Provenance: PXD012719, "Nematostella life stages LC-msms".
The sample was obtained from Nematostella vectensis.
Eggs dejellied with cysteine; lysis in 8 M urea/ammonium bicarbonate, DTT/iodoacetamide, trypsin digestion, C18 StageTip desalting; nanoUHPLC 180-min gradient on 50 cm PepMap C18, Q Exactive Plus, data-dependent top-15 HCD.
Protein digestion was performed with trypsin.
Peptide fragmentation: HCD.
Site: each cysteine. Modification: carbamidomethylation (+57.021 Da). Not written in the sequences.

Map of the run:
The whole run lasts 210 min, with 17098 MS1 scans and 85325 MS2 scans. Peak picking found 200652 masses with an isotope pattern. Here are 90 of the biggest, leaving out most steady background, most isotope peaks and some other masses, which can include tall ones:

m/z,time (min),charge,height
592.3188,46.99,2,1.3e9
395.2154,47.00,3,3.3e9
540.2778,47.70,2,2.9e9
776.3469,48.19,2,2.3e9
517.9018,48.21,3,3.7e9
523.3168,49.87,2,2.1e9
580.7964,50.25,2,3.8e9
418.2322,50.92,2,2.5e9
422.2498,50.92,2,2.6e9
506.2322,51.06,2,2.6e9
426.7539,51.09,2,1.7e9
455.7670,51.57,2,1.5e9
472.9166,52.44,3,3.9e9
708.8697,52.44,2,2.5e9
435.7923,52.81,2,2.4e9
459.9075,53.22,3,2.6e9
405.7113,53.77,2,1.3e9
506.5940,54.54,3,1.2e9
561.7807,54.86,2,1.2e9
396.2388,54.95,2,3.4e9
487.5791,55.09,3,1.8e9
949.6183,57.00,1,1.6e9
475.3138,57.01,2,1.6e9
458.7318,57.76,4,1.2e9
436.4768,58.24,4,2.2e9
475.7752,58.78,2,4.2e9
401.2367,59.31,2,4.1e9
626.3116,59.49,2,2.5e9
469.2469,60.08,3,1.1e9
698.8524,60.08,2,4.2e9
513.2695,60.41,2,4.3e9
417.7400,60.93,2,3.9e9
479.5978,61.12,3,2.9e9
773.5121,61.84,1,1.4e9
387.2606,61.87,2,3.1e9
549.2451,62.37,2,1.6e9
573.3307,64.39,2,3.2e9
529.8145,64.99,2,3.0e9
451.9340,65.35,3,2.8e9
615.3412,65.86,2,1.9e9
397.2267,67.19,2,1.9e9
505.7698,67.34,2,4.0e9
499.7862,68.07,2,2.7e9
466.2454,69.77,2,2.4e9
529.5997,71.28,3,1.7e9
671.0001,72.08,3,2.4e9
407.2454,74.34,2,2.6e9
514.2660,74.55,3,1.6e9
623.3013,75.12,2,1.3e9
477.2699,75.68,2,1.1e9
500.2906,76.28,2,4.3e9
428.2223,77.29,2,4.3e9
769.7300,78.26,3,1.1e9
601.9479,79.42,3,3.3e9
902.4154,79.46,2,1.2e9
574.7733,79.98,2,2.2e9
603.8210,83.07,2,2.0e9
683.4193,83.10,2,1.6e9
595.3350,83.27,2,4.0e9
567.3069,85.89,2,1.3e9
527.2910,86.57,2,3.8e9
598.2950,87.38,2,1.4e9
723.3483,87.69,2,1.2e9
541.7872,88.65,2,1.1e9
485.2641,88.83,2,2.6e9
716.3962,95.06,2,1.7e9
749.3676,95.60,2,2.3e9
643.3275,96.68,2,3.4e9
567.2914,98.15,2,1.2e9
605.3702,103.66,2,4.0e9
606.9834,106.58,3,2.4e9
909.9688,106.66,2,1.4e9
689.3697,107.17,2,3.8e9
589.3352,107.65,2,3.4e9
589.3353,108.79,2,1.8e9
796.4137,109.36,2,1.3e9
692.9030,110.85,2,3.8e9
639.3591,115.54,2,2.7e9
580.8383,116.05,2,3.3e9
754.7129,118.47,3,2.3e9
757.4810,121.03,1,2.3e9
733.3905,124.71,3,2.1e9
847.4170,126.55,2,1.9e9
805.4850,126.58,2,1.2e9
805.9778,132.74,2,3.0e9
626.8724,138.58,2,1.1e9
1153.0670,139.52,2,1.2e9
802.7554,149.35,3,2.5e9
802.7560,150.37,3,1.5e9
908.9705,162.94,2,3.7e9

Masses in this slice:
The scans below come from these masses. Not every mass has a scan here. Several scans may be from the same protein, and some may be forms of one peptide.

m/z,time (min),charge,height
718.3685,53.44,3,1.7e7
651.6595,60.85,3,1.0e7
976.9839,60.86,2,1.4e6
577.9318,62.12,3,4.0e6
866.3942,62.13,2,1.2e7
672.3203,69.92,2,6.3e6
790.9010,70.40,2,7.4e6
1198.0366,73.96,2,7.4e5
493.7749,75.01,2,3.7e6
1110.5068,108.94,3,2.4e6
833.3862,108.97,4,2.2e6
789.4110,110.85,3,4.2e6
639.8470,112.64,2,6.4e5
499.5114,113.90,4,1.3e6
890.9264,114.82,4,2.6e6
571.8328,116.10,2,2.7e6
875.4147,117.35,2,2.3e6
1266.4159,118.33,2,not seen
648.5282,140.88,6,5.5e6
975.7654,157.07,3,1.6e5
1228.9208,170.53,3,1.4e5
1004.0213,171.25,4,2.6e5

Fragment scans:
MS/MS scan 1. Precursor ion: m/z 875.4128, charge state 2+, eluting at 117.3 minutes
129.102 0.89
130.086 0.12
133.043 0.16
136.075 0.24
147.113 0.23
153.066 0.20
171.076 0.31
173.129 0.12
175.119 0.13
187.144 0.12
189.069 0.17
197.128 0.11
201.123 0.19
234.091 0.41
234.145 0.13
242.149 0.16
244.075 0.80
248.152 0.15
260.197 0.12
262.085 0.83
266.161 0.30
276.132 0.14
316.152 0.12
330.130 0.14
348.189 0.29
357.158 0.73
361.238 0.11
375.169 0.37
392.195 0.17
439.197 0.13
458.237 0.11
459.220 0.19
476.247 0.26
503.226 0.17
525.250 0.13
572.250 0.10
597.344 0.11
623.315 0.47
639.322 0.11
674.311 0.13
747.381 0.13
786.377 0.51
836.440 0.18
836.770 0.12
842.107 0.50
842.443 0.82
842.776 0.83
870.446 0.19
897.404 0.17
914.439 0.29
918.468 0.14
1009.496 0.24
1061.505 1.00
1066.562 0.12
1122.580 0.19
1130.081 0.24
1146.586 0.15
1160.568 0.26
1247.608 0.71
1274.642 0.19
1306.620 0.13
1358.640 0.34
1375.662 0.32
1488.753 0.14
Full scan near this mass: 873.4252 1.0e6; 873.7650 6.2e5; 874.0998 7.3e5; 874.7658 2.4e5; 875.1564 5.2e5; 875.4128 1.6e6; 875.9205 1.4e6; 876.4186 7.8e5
Assignment: CTIQSVFQYFQNSK
Assignment confidence: 0.99
Matched peaks:
147.11,y1
234.15,y2
348.19,y3
476.25,y4
623.32,y5
786.38,y6
914.44,y7
1061.51,y8
1160.57,y9
1247.61,y10
1375.66,y11
1488.75,y12
262.09,b2
375.17,b3
503.23,b4
129.10,y1-H2O
130.09,y1-NH3
458.24,y4-H2O
459.22,y4-NH3
897.40,y7-NH3
1358.64,y11-NH3
244.08,b2-H2O
357.16,b3-H2O
572.25,b5-H2O
133.04,a1
234.09,a2
242.15,IQ internal
276.13,FQ internal
439.20,FQY internal
136.08,Imm-Y

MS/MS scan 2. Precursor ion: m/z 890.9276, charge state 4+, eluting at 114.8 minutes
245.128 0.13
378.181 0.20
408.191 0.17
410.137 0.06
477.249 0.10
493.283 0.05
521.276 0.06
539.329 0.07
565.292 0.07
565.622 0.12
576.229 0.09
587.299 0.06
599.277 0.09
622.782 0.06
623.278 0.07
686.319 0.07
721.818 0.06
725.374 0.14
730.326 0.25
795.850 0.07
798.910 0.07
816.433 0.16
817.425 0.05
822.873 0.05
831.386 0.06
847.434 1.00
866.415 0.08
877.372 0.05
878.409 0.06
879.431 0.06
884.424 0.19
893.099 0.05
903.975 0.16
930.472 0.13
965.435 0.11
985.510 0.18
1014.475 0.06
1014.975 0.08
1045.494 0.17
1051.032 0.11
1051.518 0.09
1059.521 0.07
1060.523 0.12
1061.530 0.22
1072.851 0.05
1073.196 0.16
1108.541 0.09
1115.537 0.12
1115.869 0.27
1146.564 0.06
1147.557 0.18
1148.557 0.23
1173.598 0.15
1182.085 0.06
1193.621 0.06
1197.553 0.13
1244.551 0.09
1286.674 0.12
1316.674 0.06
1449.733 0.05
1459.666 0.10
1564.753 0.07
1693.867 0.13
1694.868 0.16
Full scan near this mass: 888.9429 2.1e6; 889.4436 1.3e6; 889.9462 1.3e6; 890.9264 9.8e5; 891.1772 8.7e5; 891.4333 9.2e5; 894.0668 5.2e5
Assignment: SQQGERPTPSEFDMYLPFYLKDNPELVCAK picked at isotope +1
Assignment confidence: 0.99
Matched peaks:
378.18,y3
477.25,y4
816.43,y7
930.47,y8
1045.49,y9
1173.60,y10
587.30,y10(2+)
1286.67,y11
1449.73,y12
725.37,y12(2+)
798.91,y13(2+)
1693.87,y14
847.43,y14(2+)
565.29,y14(3+)
903.98,y15(2+)
985.51,y16(2+)
1051.03,y17(2+)
1108.54,y18(2+)
1182.09,y19(2+)
1072.85,y27(3+)
1115.54,y28(3+)
686.32,b6
884.42,b8
1197.55,b11
599.28,b11(2+)
1459.67,b13
730.33,b13(2+)
795.85,b14(2+)
877.37,b15(2+)
866.42,b8-H2O
721.82,b13-NH3(2+)
245.13,PF internal
408.19,PFY internal
410.14,DMY internal
521.28,YLPF internal
576.23,PSEFD internal
565.62,y14(3+) M+1
1115.87,y28(3+) M+1
1694.87,y14 M+1

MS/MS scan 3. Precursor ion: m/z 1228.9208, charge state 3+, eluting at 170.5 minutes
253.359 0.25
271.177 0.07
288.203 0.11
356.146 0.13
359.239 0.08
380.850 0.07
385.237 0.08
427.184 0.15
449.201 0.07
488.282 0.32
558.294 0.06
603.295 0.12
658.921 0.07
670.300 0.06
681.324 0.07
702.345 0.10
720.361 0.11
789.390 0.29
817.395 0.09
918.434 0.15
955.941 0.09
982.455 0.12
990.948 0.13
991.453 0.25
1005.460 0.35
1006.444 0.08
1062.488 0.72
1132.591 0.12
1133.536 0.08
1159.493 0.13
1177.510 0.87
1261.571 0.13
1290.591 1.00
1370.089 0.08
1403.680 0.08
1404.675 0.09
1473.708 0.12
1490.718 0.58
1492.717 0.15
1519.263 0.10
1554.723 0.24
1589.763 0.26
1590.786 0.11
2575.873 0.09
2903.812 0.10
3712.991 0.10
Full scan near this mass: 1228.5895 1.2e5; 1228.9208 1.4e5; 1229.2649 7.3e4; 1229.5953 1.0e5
Assignment: FTEAATVLEDYAKDPEEAIVSLLDGSEWDEALR picked at isotope +2
Assignment confidence: 0.99
Matched peaks:
288.20,y2
359.24,y3
488.28,y4
789.39,y6
918.43,y7
1005.46,y8
1062.49,y9
1177.51,y10
1290.59,y11
1403.68,y12
702.35,y12(2+)
1490.72,y13
1589.76,y14
449.20,b4
720.36,b7
1554.72,b14
990.95,b18(2+)
271.18,y2-NH3
1159.49,y10-H2O
1473.71,y13-NH3
817.40,b15-H2O(2+)
982.46,b18-NH3(2+)
356.15,PEE internal
427.18,PEEA internal
991.45,b18(2+) M+1
1404.68,y12 M+1

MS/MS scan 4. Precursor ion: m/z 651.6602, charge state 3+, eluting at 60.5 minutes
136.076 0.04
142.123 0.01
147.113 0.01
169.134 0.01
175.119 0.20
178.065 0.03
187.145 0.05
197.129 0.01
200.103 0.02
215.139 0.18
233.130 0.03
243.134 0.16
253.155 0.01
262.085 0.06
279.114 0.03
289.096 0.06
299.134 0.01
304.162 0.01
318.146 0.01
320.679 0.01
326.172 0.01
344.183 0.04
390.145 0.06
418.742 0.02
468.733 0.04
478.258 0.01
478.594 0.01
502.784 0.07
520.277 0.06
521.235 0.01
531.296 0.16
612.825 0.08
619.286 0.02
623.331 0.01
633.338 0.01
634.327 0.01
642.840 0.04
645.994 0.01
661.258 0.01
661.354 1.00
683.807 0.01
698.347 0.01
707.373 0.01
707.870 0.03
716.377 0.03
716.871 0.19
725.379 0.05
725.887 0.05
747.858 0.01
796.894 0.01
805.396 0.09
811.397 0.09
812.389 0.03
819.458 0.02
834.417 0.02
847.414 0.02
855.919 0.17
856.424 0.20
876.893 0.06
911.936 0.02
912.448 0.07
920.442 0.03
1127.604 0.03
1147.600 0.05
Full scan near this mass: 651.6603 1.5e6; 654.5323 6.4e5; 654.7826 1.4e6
Assignment: LETCQPYGPAPVPRPDR
Assignment confidence: 0.99
Matched peaks:
175.12,y1
320.68,y5(2+)
418.74,y7(2+)
502.78,y9(2+)
531.30,y10(2+)
612.83,y11(2+)
661.35,y12(2+)
725.38,y13(2+)
805.40,y14(2+)
855.92,y15(2+)
920.44,y16(2+)
243.13,b2
344.18,b3
623.33,y5-NH3
716.38,y13-H2O(2+)
716.87,y13-NH3(2+)
796.89,y14-NH3(2+)
847.41,y15-NH3(2+)
911.94,y16-NH3(2+)
326.17,b3-H2O
215.14,a2
169.13,PV-CO internal
197.13,PV internal
262.09,TC internal
289.10,CQ internal
318.15,PYG internal
390.15,TCQ internal
136.08,Imm-Y
725.89,y13(2+) M+1
856.42,y15(2+) M+1

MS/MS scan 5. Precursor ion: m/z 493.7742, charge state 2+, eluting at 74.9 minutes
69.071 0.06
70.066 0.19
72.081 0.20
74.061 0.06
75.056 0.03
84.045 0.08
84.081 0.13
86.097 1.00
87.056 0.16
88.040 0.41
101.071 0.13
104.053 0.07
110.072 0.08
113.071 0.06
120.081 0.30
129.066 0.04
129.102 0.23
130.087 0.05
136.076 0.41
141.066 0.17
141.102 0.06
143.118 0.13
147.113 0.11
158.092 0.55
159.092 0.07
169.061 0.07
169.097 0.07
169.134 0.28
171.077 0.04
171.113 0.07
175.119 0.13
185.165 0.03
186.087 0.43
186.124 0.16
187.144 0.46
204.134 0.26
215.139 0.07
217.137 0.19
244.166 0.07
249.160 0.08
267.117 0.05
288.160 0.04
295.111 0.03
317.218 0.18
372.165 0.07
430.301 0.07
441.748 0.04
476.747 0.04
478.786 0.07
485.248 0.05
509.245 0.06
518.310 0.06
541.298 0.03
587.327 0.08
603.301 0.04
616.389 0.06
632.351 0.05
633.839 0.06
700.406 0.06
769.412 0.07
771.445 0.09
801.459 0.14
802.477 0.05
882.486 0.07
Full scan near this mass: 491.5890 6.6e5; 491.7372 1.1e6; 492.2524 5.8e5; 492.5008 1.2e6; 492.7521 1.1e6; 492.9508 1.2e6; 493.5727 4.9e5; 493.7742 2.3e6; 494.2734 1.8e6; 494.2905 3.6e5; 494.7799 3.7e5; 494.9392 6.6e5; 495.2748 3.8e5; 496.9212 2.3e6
Assignment: NAGQWLLGK
Assignment confidence: 0.99
Matched peaks:
147.11,y1
204.13,y2
317.22,y3
430.30,y4
801.46,y7
186.09,b2
129.10,y1-H2O
130.09,y1-NH3
186.12,y2-H2O
169.06,b2-NH3
87.06,a1
158.09,a2
372.17,GQW internal
485.25,GQWL internal
84.05,Imm-Q-NH3
84.08,Imm-K-NH3
86.10,Imm-L/I
101.07,Imm-Q
159.09,Imm-W

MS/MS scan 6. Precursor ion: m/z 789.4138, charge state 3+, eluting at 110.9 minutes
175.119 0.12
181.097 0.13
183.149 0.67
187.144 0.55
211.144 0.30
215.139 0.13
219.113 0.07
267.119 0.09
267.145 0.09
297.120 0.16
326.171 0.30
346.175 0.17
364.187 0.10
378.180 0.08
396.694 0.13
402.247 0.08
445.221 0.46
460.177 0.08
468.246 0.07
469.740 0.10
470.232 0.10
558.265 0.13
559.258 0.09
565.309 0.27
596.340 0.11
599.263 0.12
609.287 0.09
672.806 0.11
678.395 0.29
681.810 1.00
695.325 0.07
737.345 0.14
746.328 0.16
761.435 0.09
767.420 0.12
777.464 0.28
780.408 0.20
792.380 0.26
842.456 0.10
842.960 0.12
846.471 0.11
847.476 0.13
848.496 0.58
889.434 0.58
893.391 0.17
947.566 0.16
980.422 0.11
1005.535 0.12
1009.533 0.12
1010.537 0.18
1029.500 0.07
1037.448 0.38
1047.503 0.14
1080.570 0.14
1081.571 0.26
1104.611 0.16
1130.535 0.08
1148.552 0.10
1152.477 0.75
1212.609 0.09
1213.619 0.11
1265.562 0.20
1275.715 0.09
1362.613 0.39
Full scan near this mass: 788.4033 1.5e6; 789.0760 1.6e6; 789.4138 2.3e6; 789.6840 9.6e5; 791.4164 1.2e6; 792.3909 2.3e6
Assignment: FFTIKPGDVVITGTPPGVGCFR picked at isotope +1
Assignment confidence: 0.90
Matched peaks:
175.12,y1
695.33,y6
792.38,y7
396.69,y7(2+)
889.43,y8
445.22,y8(2+)
1047.50,y10
1148.55,y11
1005.54,b9
1104.61,b10
1029.50,y10-H2O
1130.54,y11-H2O
378.18,b3-H2O
267.15,a2

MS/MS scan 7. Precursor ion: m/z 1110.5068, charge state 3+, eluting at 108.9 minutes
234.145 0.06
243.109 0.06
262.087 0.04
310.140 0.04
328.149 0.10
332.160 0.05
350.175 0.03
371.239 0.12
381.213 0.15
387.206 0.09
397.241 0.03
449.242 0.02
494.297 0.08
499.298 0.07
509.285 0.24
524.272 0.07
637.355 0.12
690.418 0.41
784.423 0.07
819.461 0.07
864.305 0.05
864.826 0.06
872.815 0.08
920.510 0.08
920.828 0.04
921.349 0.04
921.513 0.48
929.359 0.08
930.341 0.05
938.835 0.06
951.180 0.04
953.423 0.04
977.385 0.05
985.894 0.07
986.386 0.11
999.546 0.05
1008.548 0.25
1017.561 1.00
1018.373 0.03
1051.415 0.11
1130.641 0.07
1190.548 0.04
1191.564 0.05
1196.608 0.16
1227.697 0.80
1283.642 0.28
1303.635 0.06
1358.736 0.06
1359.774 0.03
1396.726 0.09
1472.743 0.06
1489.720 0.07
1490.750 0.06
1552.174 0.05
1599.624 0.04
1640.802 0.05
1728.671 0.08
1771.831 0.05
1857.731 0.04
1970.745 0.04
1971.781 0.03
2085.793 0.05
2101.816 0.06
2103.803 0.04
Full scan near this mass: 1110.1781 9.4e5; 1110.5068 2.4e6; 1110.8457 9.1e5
Assignment: IICTGMNYADHCYEQNMPIPTEPVIFSK picked at isotope +1
Assignment confidence: 0.50
Could also be: IICTGMNYADHCYEQ[+0.9840]NMPIPTEPVIFSK (prob. 0.35)
Matched peaks (first sequence):
234.15,y2
381.21,y3
494.30,y4
690.42,y6
819.46,y7
920.51,y8
1017.56,y9
509.29,y9(2+)
1130.64,y10
1227.70,y11
1358.74,y12
387.21,b3
953.42,b8
1599.62,b13
1728.67,b14
985.89,b16(2+)
2101.82,b17
1051.42,b17(2+)
999.55,y9-H2O
977.39,b16-NH3(2+)
243.11,QN internal
262.09,CT internal
310.14,PTE-H2O internal
328.15,PTE internal
524.27,PTEPV internal
637.36,PTEPVI internal
921.51,y8 M+1

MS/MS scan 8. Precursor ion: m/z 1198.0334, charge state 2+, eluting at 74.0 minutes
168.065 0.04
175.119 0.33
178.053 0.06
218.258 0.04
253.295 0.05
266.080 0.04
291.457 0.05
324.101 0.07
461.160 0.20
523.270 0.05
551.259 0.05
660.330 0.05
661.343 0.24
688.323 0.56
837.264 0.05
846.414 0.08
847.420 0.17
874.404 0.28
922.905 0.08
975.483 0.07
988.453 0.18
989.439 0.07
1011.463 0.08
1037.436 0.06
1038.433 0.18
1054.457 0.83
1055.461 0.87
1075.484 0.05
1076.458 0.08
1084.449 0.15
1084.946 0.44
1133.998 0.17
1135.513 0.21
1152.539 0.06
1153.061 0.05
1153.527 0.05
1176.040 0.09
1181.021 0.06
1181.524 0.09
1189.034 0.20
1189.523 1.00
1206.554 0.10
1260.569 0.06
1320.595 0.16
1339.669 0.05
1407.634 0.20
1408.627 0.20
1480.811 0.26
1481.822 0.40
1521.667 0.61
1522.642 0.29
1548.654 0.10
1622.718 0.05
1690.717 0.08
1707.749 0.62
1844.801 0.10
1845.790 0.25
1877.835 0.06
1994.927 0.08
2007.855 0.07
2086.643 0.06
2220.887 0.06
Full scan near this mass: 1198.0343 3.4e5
Assignment: KVCYHWNSNACQWNQMIR
Assignment confidence: 0.99
Matched peaks:
175.12,y1
661.34,y5
847.42,y6
975.48,y7
1135.51,y8
1206.55,y9
1320.60,y10
1407.63,y11
1521.67,y12
1707.75,y13
1844.80,y14
922.91,y14(2+)
2007.86,y15
1084.45,y16(2+)
1134.00,y17(2+)
551.26,b4
688.32,b5
874.40,b6
988.45,b7
1075.48,b8
1189.52,b9
1260.57,b10
1548.65,b12
1054.46,b16(2+)
1690.72,y13-NH3
523.27,a4
660.33,a5
1189.03,precursor-H2O(2+)
324.10,CY internal
461.16,CYH internal
1408.63,y11 M+1

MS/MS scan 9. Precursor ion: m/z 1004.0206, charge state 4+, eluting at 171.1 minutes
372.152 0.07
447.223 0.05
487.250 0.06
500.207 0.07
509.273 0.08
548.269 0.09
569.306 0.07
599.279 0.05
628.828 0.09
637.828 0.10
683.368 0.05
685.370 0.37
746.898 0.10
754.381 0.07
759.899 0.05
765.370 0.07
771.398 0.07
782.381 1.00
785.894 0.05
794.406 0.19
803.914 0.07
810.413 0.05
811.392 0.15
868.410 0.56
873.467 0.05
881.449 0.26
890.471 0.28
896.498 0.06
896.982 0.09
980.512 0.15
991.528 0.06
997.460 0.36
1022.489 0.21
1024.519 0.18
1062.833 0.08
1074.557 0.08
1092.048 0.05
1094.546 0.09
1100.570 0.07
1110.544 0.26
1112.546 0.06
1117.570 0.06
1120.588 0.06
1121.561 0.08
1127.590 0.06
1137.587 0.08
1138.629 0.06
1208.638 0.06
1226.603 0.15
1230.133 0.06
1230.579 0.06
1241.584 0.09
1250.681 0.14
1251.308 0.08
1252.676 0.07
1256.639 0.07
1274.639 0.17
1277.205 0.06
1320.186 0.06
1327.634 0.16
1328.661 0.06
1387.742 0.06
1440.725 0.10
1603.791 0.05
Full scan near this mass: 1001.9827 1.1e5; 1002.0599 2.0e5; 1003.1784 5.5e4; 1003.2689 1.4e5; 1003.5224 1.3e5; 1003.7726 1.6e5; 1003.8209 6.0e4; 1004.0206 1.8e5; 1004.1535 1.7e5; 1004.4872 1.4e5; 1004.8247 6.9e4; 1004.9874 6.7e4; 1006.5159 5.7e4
Assignment: FIPFGPIFHLDLLNQALDLQNYLTDMVVPHTENGK picked at isotope +3
Assignment confidence: 0.70
Could also be: FIPFGPIFHLDLLNQALDLQN[+0.9840]YLTDMVVPHTENGK picked at isotope +2 (prob. 0.10)
Matched peaks (first sequence):
447.22,y4
548.27,y5
782.38,y7
881.45,y8
980.51,y9
1226.60,y11
1327.63,y12
1440.73,y13
1603.79,y14
1094.55,y10-NH3
1241.58,y22-H2O(2+)
1138.63,b20-NH3(2+)

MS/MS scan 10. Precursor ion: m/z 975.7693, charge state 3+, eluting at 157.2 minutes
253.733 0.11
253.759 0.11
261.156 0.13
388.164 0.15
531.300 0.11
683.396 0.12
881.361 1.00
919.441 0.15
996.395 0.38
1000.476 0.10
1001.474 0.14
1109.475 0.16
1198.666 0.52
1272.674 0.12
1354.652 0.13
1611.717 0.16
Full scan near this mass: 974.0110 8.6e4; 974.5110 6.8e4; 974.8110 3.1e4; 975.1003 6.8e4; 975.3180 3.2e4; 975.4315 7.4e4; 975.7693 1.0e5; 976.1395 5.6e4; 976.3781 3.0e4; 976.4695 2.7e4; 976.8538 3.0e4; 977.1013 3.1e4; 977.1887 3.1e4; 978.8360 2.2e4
Assignment: IAM[+15.9949]PASSWLDDYFNWIDPSTTCCR picked at isotope +3
Assignment confidence: 0.40
Could also be: IAMPASSWLDDYFNW[+15.9949]IDPSTTCCR picked at isotope +3 (prob. 0.10); IAMPASSW[+15.9949]LDDYFNWIDPSTTCCR picked at isotope +3 (prob. 0.05)
Matched peaks (first sequence):
881.36,y7
996.40,y8
1109.48,y9

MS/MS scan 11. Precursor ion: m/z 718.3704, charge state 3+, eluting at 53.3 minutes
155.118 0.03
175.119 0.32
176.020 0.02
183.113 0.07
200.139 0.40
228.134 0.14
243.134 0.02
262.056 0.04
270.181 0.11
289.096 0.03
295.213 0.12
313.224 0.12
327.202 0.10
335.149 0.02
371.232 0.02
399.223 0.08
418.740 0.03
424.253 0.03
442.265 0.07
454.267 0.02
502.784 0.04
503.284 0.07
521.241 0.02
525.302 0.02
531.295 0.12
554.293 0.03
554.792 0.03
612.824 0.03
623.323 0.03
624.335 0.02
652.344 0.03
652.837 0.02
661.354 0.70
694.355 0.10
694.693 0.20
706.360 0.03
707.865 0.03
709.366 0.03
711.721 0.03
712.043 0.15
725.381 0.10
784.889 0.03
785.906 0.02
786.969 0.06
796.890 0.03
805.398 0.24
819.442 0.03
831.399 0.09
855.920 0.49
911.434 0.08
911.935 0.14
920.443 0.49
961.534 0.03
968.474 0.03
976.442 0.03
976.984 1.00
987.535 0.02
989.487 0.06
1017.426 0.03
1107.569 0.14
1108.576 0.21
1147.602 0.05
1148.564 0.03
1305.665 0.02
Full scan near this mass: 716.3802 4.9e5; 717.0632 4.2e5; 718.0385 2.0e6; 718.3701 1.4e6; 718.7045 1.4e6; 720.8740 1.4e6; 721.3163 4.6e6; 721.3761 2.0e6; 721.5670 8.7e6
Assignment: AKLETCQPYGPAPVPRPDR picked at isotope +1
Assignment confidence: 0.99
Matched peaks:
175.12,y1
418.74,y7(2+)
502.78,y9(2+)
531.30,y10(2+)
612.82,y11(2+)
661.35,y12(2+)
725.38,y13(2+)
855.92,y15(2+)
920.44,y16(2+)
976.98,y17(2+)
694.36,y18(3+)
200.14,b2
313.22,b3
442.27,b4
831.40,b7
805.40,b15(2+)
989.49,b18(2+)
623.32,y5-NH3
819.44,y7-NH3
987.54,y9-NH3
652.34,y12-H2O(2+)
652.84,y12-NH3(2+)
911.94,y16-NH3(2+)
968.47,y17-NH3(2+)
183.11,b2-NH3
295.21,b3-H2O
424.25,b4-H2O
525.30,b5-H2O
911.43,b8-NH3
796.89,b15-NH3(2+)
243.13,LE internal
289.10,CQ internal
503.28,y9(2+) M+1
694.69,y18(3+) M+1

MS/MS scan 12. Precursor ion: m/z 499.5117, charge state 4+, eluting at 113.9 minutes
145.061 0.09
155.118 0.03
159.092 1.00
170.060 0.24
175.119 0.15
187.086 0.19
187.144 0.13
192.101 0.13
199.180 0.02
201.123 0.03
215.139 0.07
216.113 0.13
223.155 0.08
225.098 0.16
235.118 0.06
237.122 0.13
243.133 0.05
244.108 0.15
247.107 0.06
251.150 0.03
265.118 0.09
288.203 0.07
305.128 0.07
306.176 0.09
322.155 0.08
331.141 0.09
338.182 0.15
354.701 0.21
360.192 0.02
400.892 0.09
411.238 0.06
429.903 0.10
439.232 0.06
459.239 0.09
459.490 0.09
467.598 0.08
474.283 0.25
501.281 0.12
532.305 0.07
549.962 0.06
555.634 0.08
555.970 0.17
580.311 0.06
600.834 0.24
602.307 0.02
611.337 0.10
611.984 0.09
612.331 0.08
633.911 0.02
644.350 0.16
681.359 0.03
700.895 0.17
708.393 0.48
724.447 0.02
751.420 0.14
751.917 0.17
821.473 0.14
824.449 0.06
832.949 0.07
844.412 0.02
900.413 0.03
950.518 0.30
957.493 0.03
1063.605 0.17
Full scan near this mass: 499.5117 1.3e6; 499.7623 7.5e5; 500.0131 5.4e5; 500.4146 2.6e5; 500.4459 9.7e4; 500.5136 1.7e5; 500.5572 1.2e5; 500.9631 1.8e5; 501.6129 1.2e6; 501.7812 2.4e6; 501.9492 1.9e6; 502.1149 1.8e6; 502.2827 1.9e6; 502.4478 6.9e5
Assignment: SGWYTLSHIELPHWLR
Assignment confidence: 0.99
Matched peaks:
175.12,y1
288.20,y2
474.28,y3
611.34,y4
306.18,y4(2+)
708.39,y5
354.70,y5(2+)
821.47,y6
411.24,y6(2+)
950.52,y7
1063.61,y8
532.31,y8(2+)
600.83,y9(2+)
400.89,y9(3+)
644.35,y10(2+)
429.90,y10(3+)
700.90,y11(2+)
467.60,y11(3+)
751.42,y12(2+)
501.28,y12(3+)
832.95,y13(2+)
555.63,y13(3+)
145.06,b2
331.14,b3
187.14,TL-CO internal
201.12,LS internal
215.14,TL internal
216.11,GW-CO internal
223.16,HI-CO internal
225.10,SH internal
235.12,PH internal
237.12,YT-CO internal
243.13,IE internal
244.11,GW internal
247.11,YT-H2O internal
251.15,HI internal
265.12,YT internal
338.18,LSH internal
439.23,TLSH internal
159.09,Imm-W
751.92,y12(2+) M+1

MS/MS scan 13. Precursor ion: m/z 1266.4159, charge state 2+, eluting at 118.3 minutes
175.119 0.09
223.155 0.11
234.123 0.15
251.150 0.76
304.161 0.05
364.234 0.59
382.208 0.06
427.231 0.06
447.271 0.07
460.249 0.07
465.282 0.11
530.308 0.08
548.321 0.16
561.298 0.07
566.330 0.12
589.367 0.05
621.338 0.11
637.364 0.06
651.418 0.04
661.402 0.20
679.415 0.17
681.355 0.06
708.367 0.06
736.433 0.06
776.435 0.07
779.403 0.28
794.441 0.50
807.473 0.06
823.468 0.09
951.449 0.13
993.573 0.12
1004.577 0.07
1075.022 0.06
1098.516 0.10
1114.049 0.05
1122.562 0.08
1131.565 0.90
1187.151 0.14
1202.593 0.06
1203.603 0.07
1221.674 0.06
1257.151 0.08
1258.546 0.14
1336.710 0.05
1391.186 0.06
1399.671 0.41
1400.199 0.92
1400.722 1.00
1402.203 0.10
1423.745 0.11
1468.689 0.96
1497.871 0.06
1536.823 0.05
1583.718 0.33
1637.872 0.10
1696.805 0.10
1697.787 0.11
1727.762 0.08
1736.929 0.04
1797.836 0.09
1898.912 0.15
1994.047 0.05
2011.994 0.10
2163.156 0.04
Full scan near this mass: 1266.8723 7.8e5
Assignment: no peptide assigned

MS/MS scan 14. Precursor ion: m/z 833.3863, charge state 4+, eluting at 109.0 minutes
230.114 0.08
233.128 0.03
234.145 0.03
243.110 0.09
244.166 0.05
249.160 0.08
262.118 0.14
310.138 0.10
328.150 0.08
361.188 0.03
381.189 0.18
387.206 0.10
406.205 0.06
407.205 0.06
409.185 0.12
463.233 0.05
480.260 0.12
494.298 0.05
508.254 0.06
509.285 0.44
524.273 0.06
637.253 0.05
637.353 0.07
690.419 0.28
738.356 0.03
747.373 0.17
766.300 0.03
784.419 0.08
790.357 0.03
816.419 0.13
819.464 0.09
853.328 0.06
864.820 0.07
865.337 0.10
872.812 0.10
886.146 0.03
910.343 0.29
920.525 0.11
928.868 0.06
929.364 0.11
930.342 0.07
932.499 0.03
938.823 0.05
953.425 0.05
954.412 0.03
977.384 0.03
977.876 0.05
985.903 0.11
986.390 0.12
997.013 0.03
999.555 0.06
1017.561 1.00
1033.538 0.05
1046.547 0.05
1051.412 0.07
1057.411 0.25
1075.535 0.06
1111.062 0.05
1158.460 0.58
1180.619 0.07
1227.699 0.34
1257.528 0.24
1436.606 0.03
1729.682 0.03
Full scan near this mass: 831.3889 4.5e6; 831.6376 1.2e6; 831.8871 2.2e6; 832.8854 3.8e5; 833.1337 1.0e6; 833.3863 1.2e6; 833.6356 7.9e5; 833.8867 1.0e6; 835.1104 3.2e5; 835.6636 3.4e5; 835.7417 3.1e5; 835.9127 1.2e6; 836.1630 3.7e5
Assignment: IICTGMNYADHCYEQNMPIPTEPVIFSK picked at isotope +2
Assignment confidence: 0.85
Matched peaks:
234.15,y2
494.30,y4
690.42,y6
819.46,y7
1017.56,y9
509.29,y9(2+)
1227.70,y11
387.21,b3
790.36,b7
953.43,b8
928.87,b15(2+)
985.90,b16(2+)
1051.41,b17(2+)
999.56,y9-H2O
977.38,b16-NH3(2+)
310.14,PTE-H2O internal
328.15,PTE internal
524.27,PTEPV internal
637.35,PTEPVI internal
929.36,b15(2+) M+1

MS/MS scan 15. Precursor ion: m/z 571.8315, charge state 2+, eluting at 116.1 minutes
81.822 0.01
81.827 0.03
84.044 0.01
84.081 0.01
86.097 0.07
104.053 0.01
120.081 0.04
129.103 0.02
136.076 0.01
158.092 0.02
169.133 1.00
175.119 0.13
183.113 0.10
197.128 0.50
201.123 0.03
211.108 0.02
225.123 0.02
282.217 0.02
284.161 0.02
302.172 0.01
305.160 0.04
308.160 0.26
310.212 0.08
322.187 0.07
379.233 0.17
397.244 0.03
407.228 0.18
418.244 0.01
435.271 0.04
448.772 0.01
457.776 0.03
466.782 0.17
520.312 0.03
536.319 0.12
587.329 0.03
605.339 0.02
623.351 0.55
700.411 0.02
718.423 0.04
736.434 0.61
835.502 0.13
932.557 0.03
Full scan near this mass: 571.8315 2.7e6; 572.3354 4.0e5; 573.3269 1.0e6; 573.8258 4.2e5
Assignment: TVDLPPLYPK
Assignment confidence: 0.80
Matched peaks:
407.23,y3
520.31,y4
201.12,b2
129.10,y1-H2O
183.11,b2-H2O
84.08,Imm-K-NH3
86.10,Imm-L/I
136.08,Imm-Y

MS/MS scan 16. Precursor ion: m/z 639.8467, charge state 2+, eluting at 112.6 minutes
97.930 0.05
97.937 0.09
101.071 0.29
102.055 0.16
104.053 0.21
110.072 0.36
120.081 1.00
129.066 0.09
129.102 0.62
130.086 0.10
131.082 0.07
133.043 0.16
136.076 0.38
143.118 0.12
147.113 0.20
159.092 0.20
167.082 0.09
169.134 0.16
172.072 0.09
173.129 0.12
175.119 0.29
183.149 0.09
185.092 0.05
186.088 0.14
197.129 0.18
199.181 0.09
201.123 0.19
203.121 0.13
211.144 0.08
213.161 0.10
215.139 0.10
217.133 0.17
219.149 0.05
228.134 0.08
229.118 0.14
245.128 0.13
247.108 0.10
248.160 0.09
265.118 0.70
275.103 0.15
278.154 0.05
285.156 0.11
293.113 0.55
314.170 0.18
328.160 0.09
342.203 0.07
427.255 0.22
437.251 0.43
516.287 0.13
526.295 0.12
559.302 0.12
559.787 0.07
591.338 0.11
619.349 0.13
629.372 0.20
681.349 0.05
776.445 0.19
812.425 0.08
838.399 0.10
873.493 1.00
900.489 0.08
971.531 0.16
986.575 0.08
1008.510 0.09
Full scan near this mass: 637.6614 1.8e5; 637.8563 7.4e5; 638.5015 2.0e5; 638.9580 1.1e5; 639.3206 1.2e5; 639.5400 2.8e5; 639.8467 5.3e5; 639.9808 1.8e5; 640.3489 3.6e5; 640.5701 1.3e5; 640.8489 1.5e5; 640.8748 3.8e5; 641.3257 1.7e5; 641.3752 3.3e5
Assignment: EYLPFLNNLR
Assignment confidence: 0.99
Matched peaks:
175.12,y1
516.29,y4
629.37,y5
776.45,y6
873.49,y7
437.25,y7(2+)
986.58,y8
293.11,b2
275.10,b2-H2O
102.06,a1
265.12,a2
183.15,LP-CO internal
211.14,LP internal
217.13,PF-CO internal
228.13,LN internal
245.13,PF internal
120.08,Imm-F
136.08,Imm-Y

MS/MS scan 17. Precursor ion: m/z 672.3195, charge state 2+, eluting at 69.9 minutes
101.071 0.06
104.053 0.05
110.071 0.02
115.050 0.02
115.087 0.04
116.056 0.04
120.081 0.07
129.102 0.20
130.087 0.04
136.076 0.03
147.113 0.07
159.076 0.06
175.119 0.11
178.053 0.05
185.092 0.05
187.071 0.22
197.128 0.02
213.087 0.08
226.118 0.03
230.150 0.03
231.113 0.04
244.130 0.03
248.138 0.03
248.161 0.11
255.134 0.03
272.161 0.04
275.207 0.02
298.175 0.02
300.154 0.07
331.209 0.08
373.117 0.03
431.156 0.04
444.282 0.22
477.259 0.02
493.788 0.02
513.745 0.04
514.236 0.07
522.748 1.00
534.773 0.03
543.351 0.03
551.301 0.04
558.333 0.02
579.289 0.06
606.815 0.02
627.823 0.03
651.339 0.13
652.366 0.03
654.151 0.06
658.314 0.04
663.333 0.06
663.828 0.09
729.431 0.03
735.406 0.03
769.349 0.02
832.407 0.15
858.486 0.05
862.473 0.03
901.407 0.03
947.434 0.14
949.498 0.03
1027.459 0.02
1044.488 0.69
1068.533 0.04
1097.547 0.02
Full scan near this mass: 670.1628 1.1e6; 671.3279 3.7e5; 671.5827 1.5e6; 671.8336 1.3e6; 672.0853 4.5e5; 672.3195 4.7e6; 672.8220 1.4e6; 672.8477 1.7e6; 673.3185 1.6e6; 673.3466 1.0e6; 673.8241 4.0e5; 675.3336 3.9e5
Assignment: DAIPDCNNLGVR
Assignment confidence: 0.99
Matched peaks:
175.12,y1
331.21,y3
558.33,y5
832.41,y7
947.43,y8
1044.49,y9
522.75,y9(2+)
579.29,y10(2+)
187.07,b2
300.15,b3
1027.46,y9-NH3
513.75,y9-H2O(2+)
514.24,y9-NH3(2+)
159.08,a2
272.16,a3
185.09,PD-CO internal
213.09,PD internal
373.12,PDC internal

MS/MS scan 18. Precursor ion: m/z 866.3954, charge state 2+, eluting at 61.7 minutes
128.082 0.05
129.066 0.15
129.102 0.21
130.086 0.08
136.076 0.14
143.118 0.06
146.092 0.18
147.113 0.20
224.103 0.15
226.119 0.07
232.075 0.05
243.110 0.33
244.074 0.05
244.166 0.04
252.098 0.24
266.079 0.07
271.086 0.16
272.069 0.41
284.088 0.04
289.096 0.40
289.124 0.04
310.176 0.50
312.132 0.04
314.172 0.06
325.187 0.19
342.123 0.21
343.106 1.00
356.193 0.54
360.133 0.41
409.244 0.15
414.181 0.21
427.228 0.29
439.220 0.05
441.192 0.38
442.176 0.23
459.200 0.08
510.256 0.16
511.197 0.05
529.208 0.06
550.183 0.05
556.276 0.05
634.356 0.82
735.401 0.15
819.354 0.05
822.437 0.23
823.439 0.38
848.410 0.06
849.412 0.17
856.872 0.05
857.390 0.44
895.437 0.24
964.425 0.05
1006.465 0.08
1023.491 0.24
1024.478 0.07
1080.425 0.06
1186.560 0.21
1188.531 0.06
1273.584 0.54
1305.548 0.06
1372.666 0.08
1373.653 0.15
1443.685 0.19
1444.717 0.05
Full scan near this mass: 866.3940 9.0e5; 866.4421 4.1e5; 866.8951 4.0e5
Assignment: QCAVSYQCTPQVYK
Assignment confidence: 0.99
Matched peaks:
147.11,y1
310.18,y2
409.24,y3
634.36,y5
735.40,y6
895.44,y7
1023.49,y8
1186.56,y9
1273.58,y10
1372.67,y11
1443.69,y12
289.10,b2
360.13,b3
459.20,b4
129.10,y1-H2O
130.09,y1-NH3
1006.47,y8-NH3
271.09,b2-H2O
272.07,b2-NH3
342.12,b3-H2O
343.11,b3-NH3
441.19,b4-H2O
442.18,b4-NH3
529.21,b5-NH3
1080.43,b9-H2O
857.39,precursor-H2O(2+)
226.12,PQ internal
232.08,CA internal
325.19,PQV internal
136.08,Imm-Y

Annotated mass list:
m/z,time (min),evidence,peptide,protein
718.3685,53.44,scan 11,AKLETCQPYGPAPVPRPDR picked at isotope +1,Uncharacterized protein (A7SRM2)
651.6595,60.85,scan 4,LETCQPYGPAPVPRPDR,Uncharacterized protein (A7SRM2)
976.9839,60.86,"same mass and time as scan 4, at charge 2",LETCQPYGPAPVPRPDR,Uncharacterized protein (A7SRM2)
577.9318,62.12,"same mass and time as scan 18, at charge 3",QCAVSYQCTPQVYK,Uncharacterized protein (A7SRM2)
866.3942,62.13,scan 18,QCAVSYQCTPQVYK,Uncharacterized protein (A7SRM2)
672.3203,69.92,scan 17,DAIPDCNNLGVR,Fumarylacetoacetase-like C-terminal domain-containing protein (A7SGM7)
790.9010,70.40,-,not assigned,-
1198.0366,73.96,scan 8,KVCYHWNSNACQWNQMIR,a variant or close relative of UMOD/GP2/OIT3-like D8C domain-containing protein (A7TBK4)
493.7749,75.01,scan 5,NAGQWLLGK,Fumarylacetoacetase-like C-terminal domain-containing protein (A7SGM7)
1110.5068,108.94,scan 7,IICTGMNYADHCYEQNMPIPTEPVIFSK picked at isotope +1 (uncertain),Fumarylacetoacetase-like C-terminal domain-containing protein (A7SGM7)
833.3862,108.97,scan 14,IICTGMNYADHCYEQNMPIPTEPVIFSK picked at isotope +2,Fumarylacetoacetase-like C-terminal domain-containing protein (A7SGM7)
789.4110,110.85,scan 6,FFTIKPGDVVITGTPPGVGCFR picked at isotope +1,Fumarylacetoacetase-like C-terminal domain-containing protein (A7SGM7)
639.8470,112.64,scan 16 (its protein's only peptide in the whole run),EYLPFLNNLR,Elongator complex protein 1 (A7SGD5) (rests on one peptide)
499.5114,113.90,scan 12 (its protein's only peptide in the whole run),SGWYTLSHIELPHWLR,Adiponectin receptor (A7SJS3) (rests on one peptide)
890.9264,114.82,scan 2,SQQGERPTPSEFDMYLPFYLKDNPELVCAK picked at isotope +1,SSD domain-containing protein (A7S0G1)
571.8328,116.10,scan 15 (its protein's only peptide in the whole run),TVDLPPLYPK (uncertain),"Dynein axonemal heavy chain 2 (A7SQG6), if the peptide is right (rests on one peptide)"
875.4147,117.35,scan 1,CTIQSVFQYFQNSK,SSD domain-containing protein (A7S0G1)
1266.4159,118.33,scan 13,not assigned,-
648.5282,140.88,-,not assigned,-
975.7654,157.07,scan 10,IAM[+15.9949]PASSWLDDYFNWIDPSTTCCR picked at isotope +3 (only a guess),"SSD domain-containing protein (A7S0G1), if the peptide is right"
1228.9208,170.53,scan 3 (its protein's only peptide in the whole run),FTEAATVLEDYAKDPEEAIVSLLDGSEWDEALR picked at isotope +2,Elongator complex protein 1 (A7SGD5) (rests on one peptide)
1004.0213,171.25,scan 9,FIPFGPIFHLDLLNQALDLQNYLTDMVVPHTENGK picked at isotope +3 (uncertain),"SSD domain-containing protein (A7S0G1), if the peptide is right"

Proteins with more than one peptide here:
- Scans 1 and 2: 2 peptides of SSD domain-containing protein (NEMVEDRAFT_v1g99833, A7S0G1). These scans cover residues 469-482 and 987-1016 of its 1277 residues. Scans 9 and 10 may belong here too.
- Scans 3 and 16: 2 peptides of Elongator complex protein 1 (NEMVEDRAFT_v1g189570, A7SGD5). These scans cover residues 901-910 and 1047-1079 of its 1280 residues.
- Scans 4, 11 and 18: 3 peptides of Uncharacterized protein (NEMVEDRAFT_v1g246962, A7SRM2). These scans cover residues 83-96 and 161-179 of its 275 residues.
- Scans 5, 6, 7, 14 and 17: 4 peptides of Fumarylacetoacetase-like C-terminal domain-containing protein (NEMVEDRAFT_v1g245160, A7SGM7). These scans cover residues 80-107, 173-181, 197-208 and 251-272 of its 299 residues.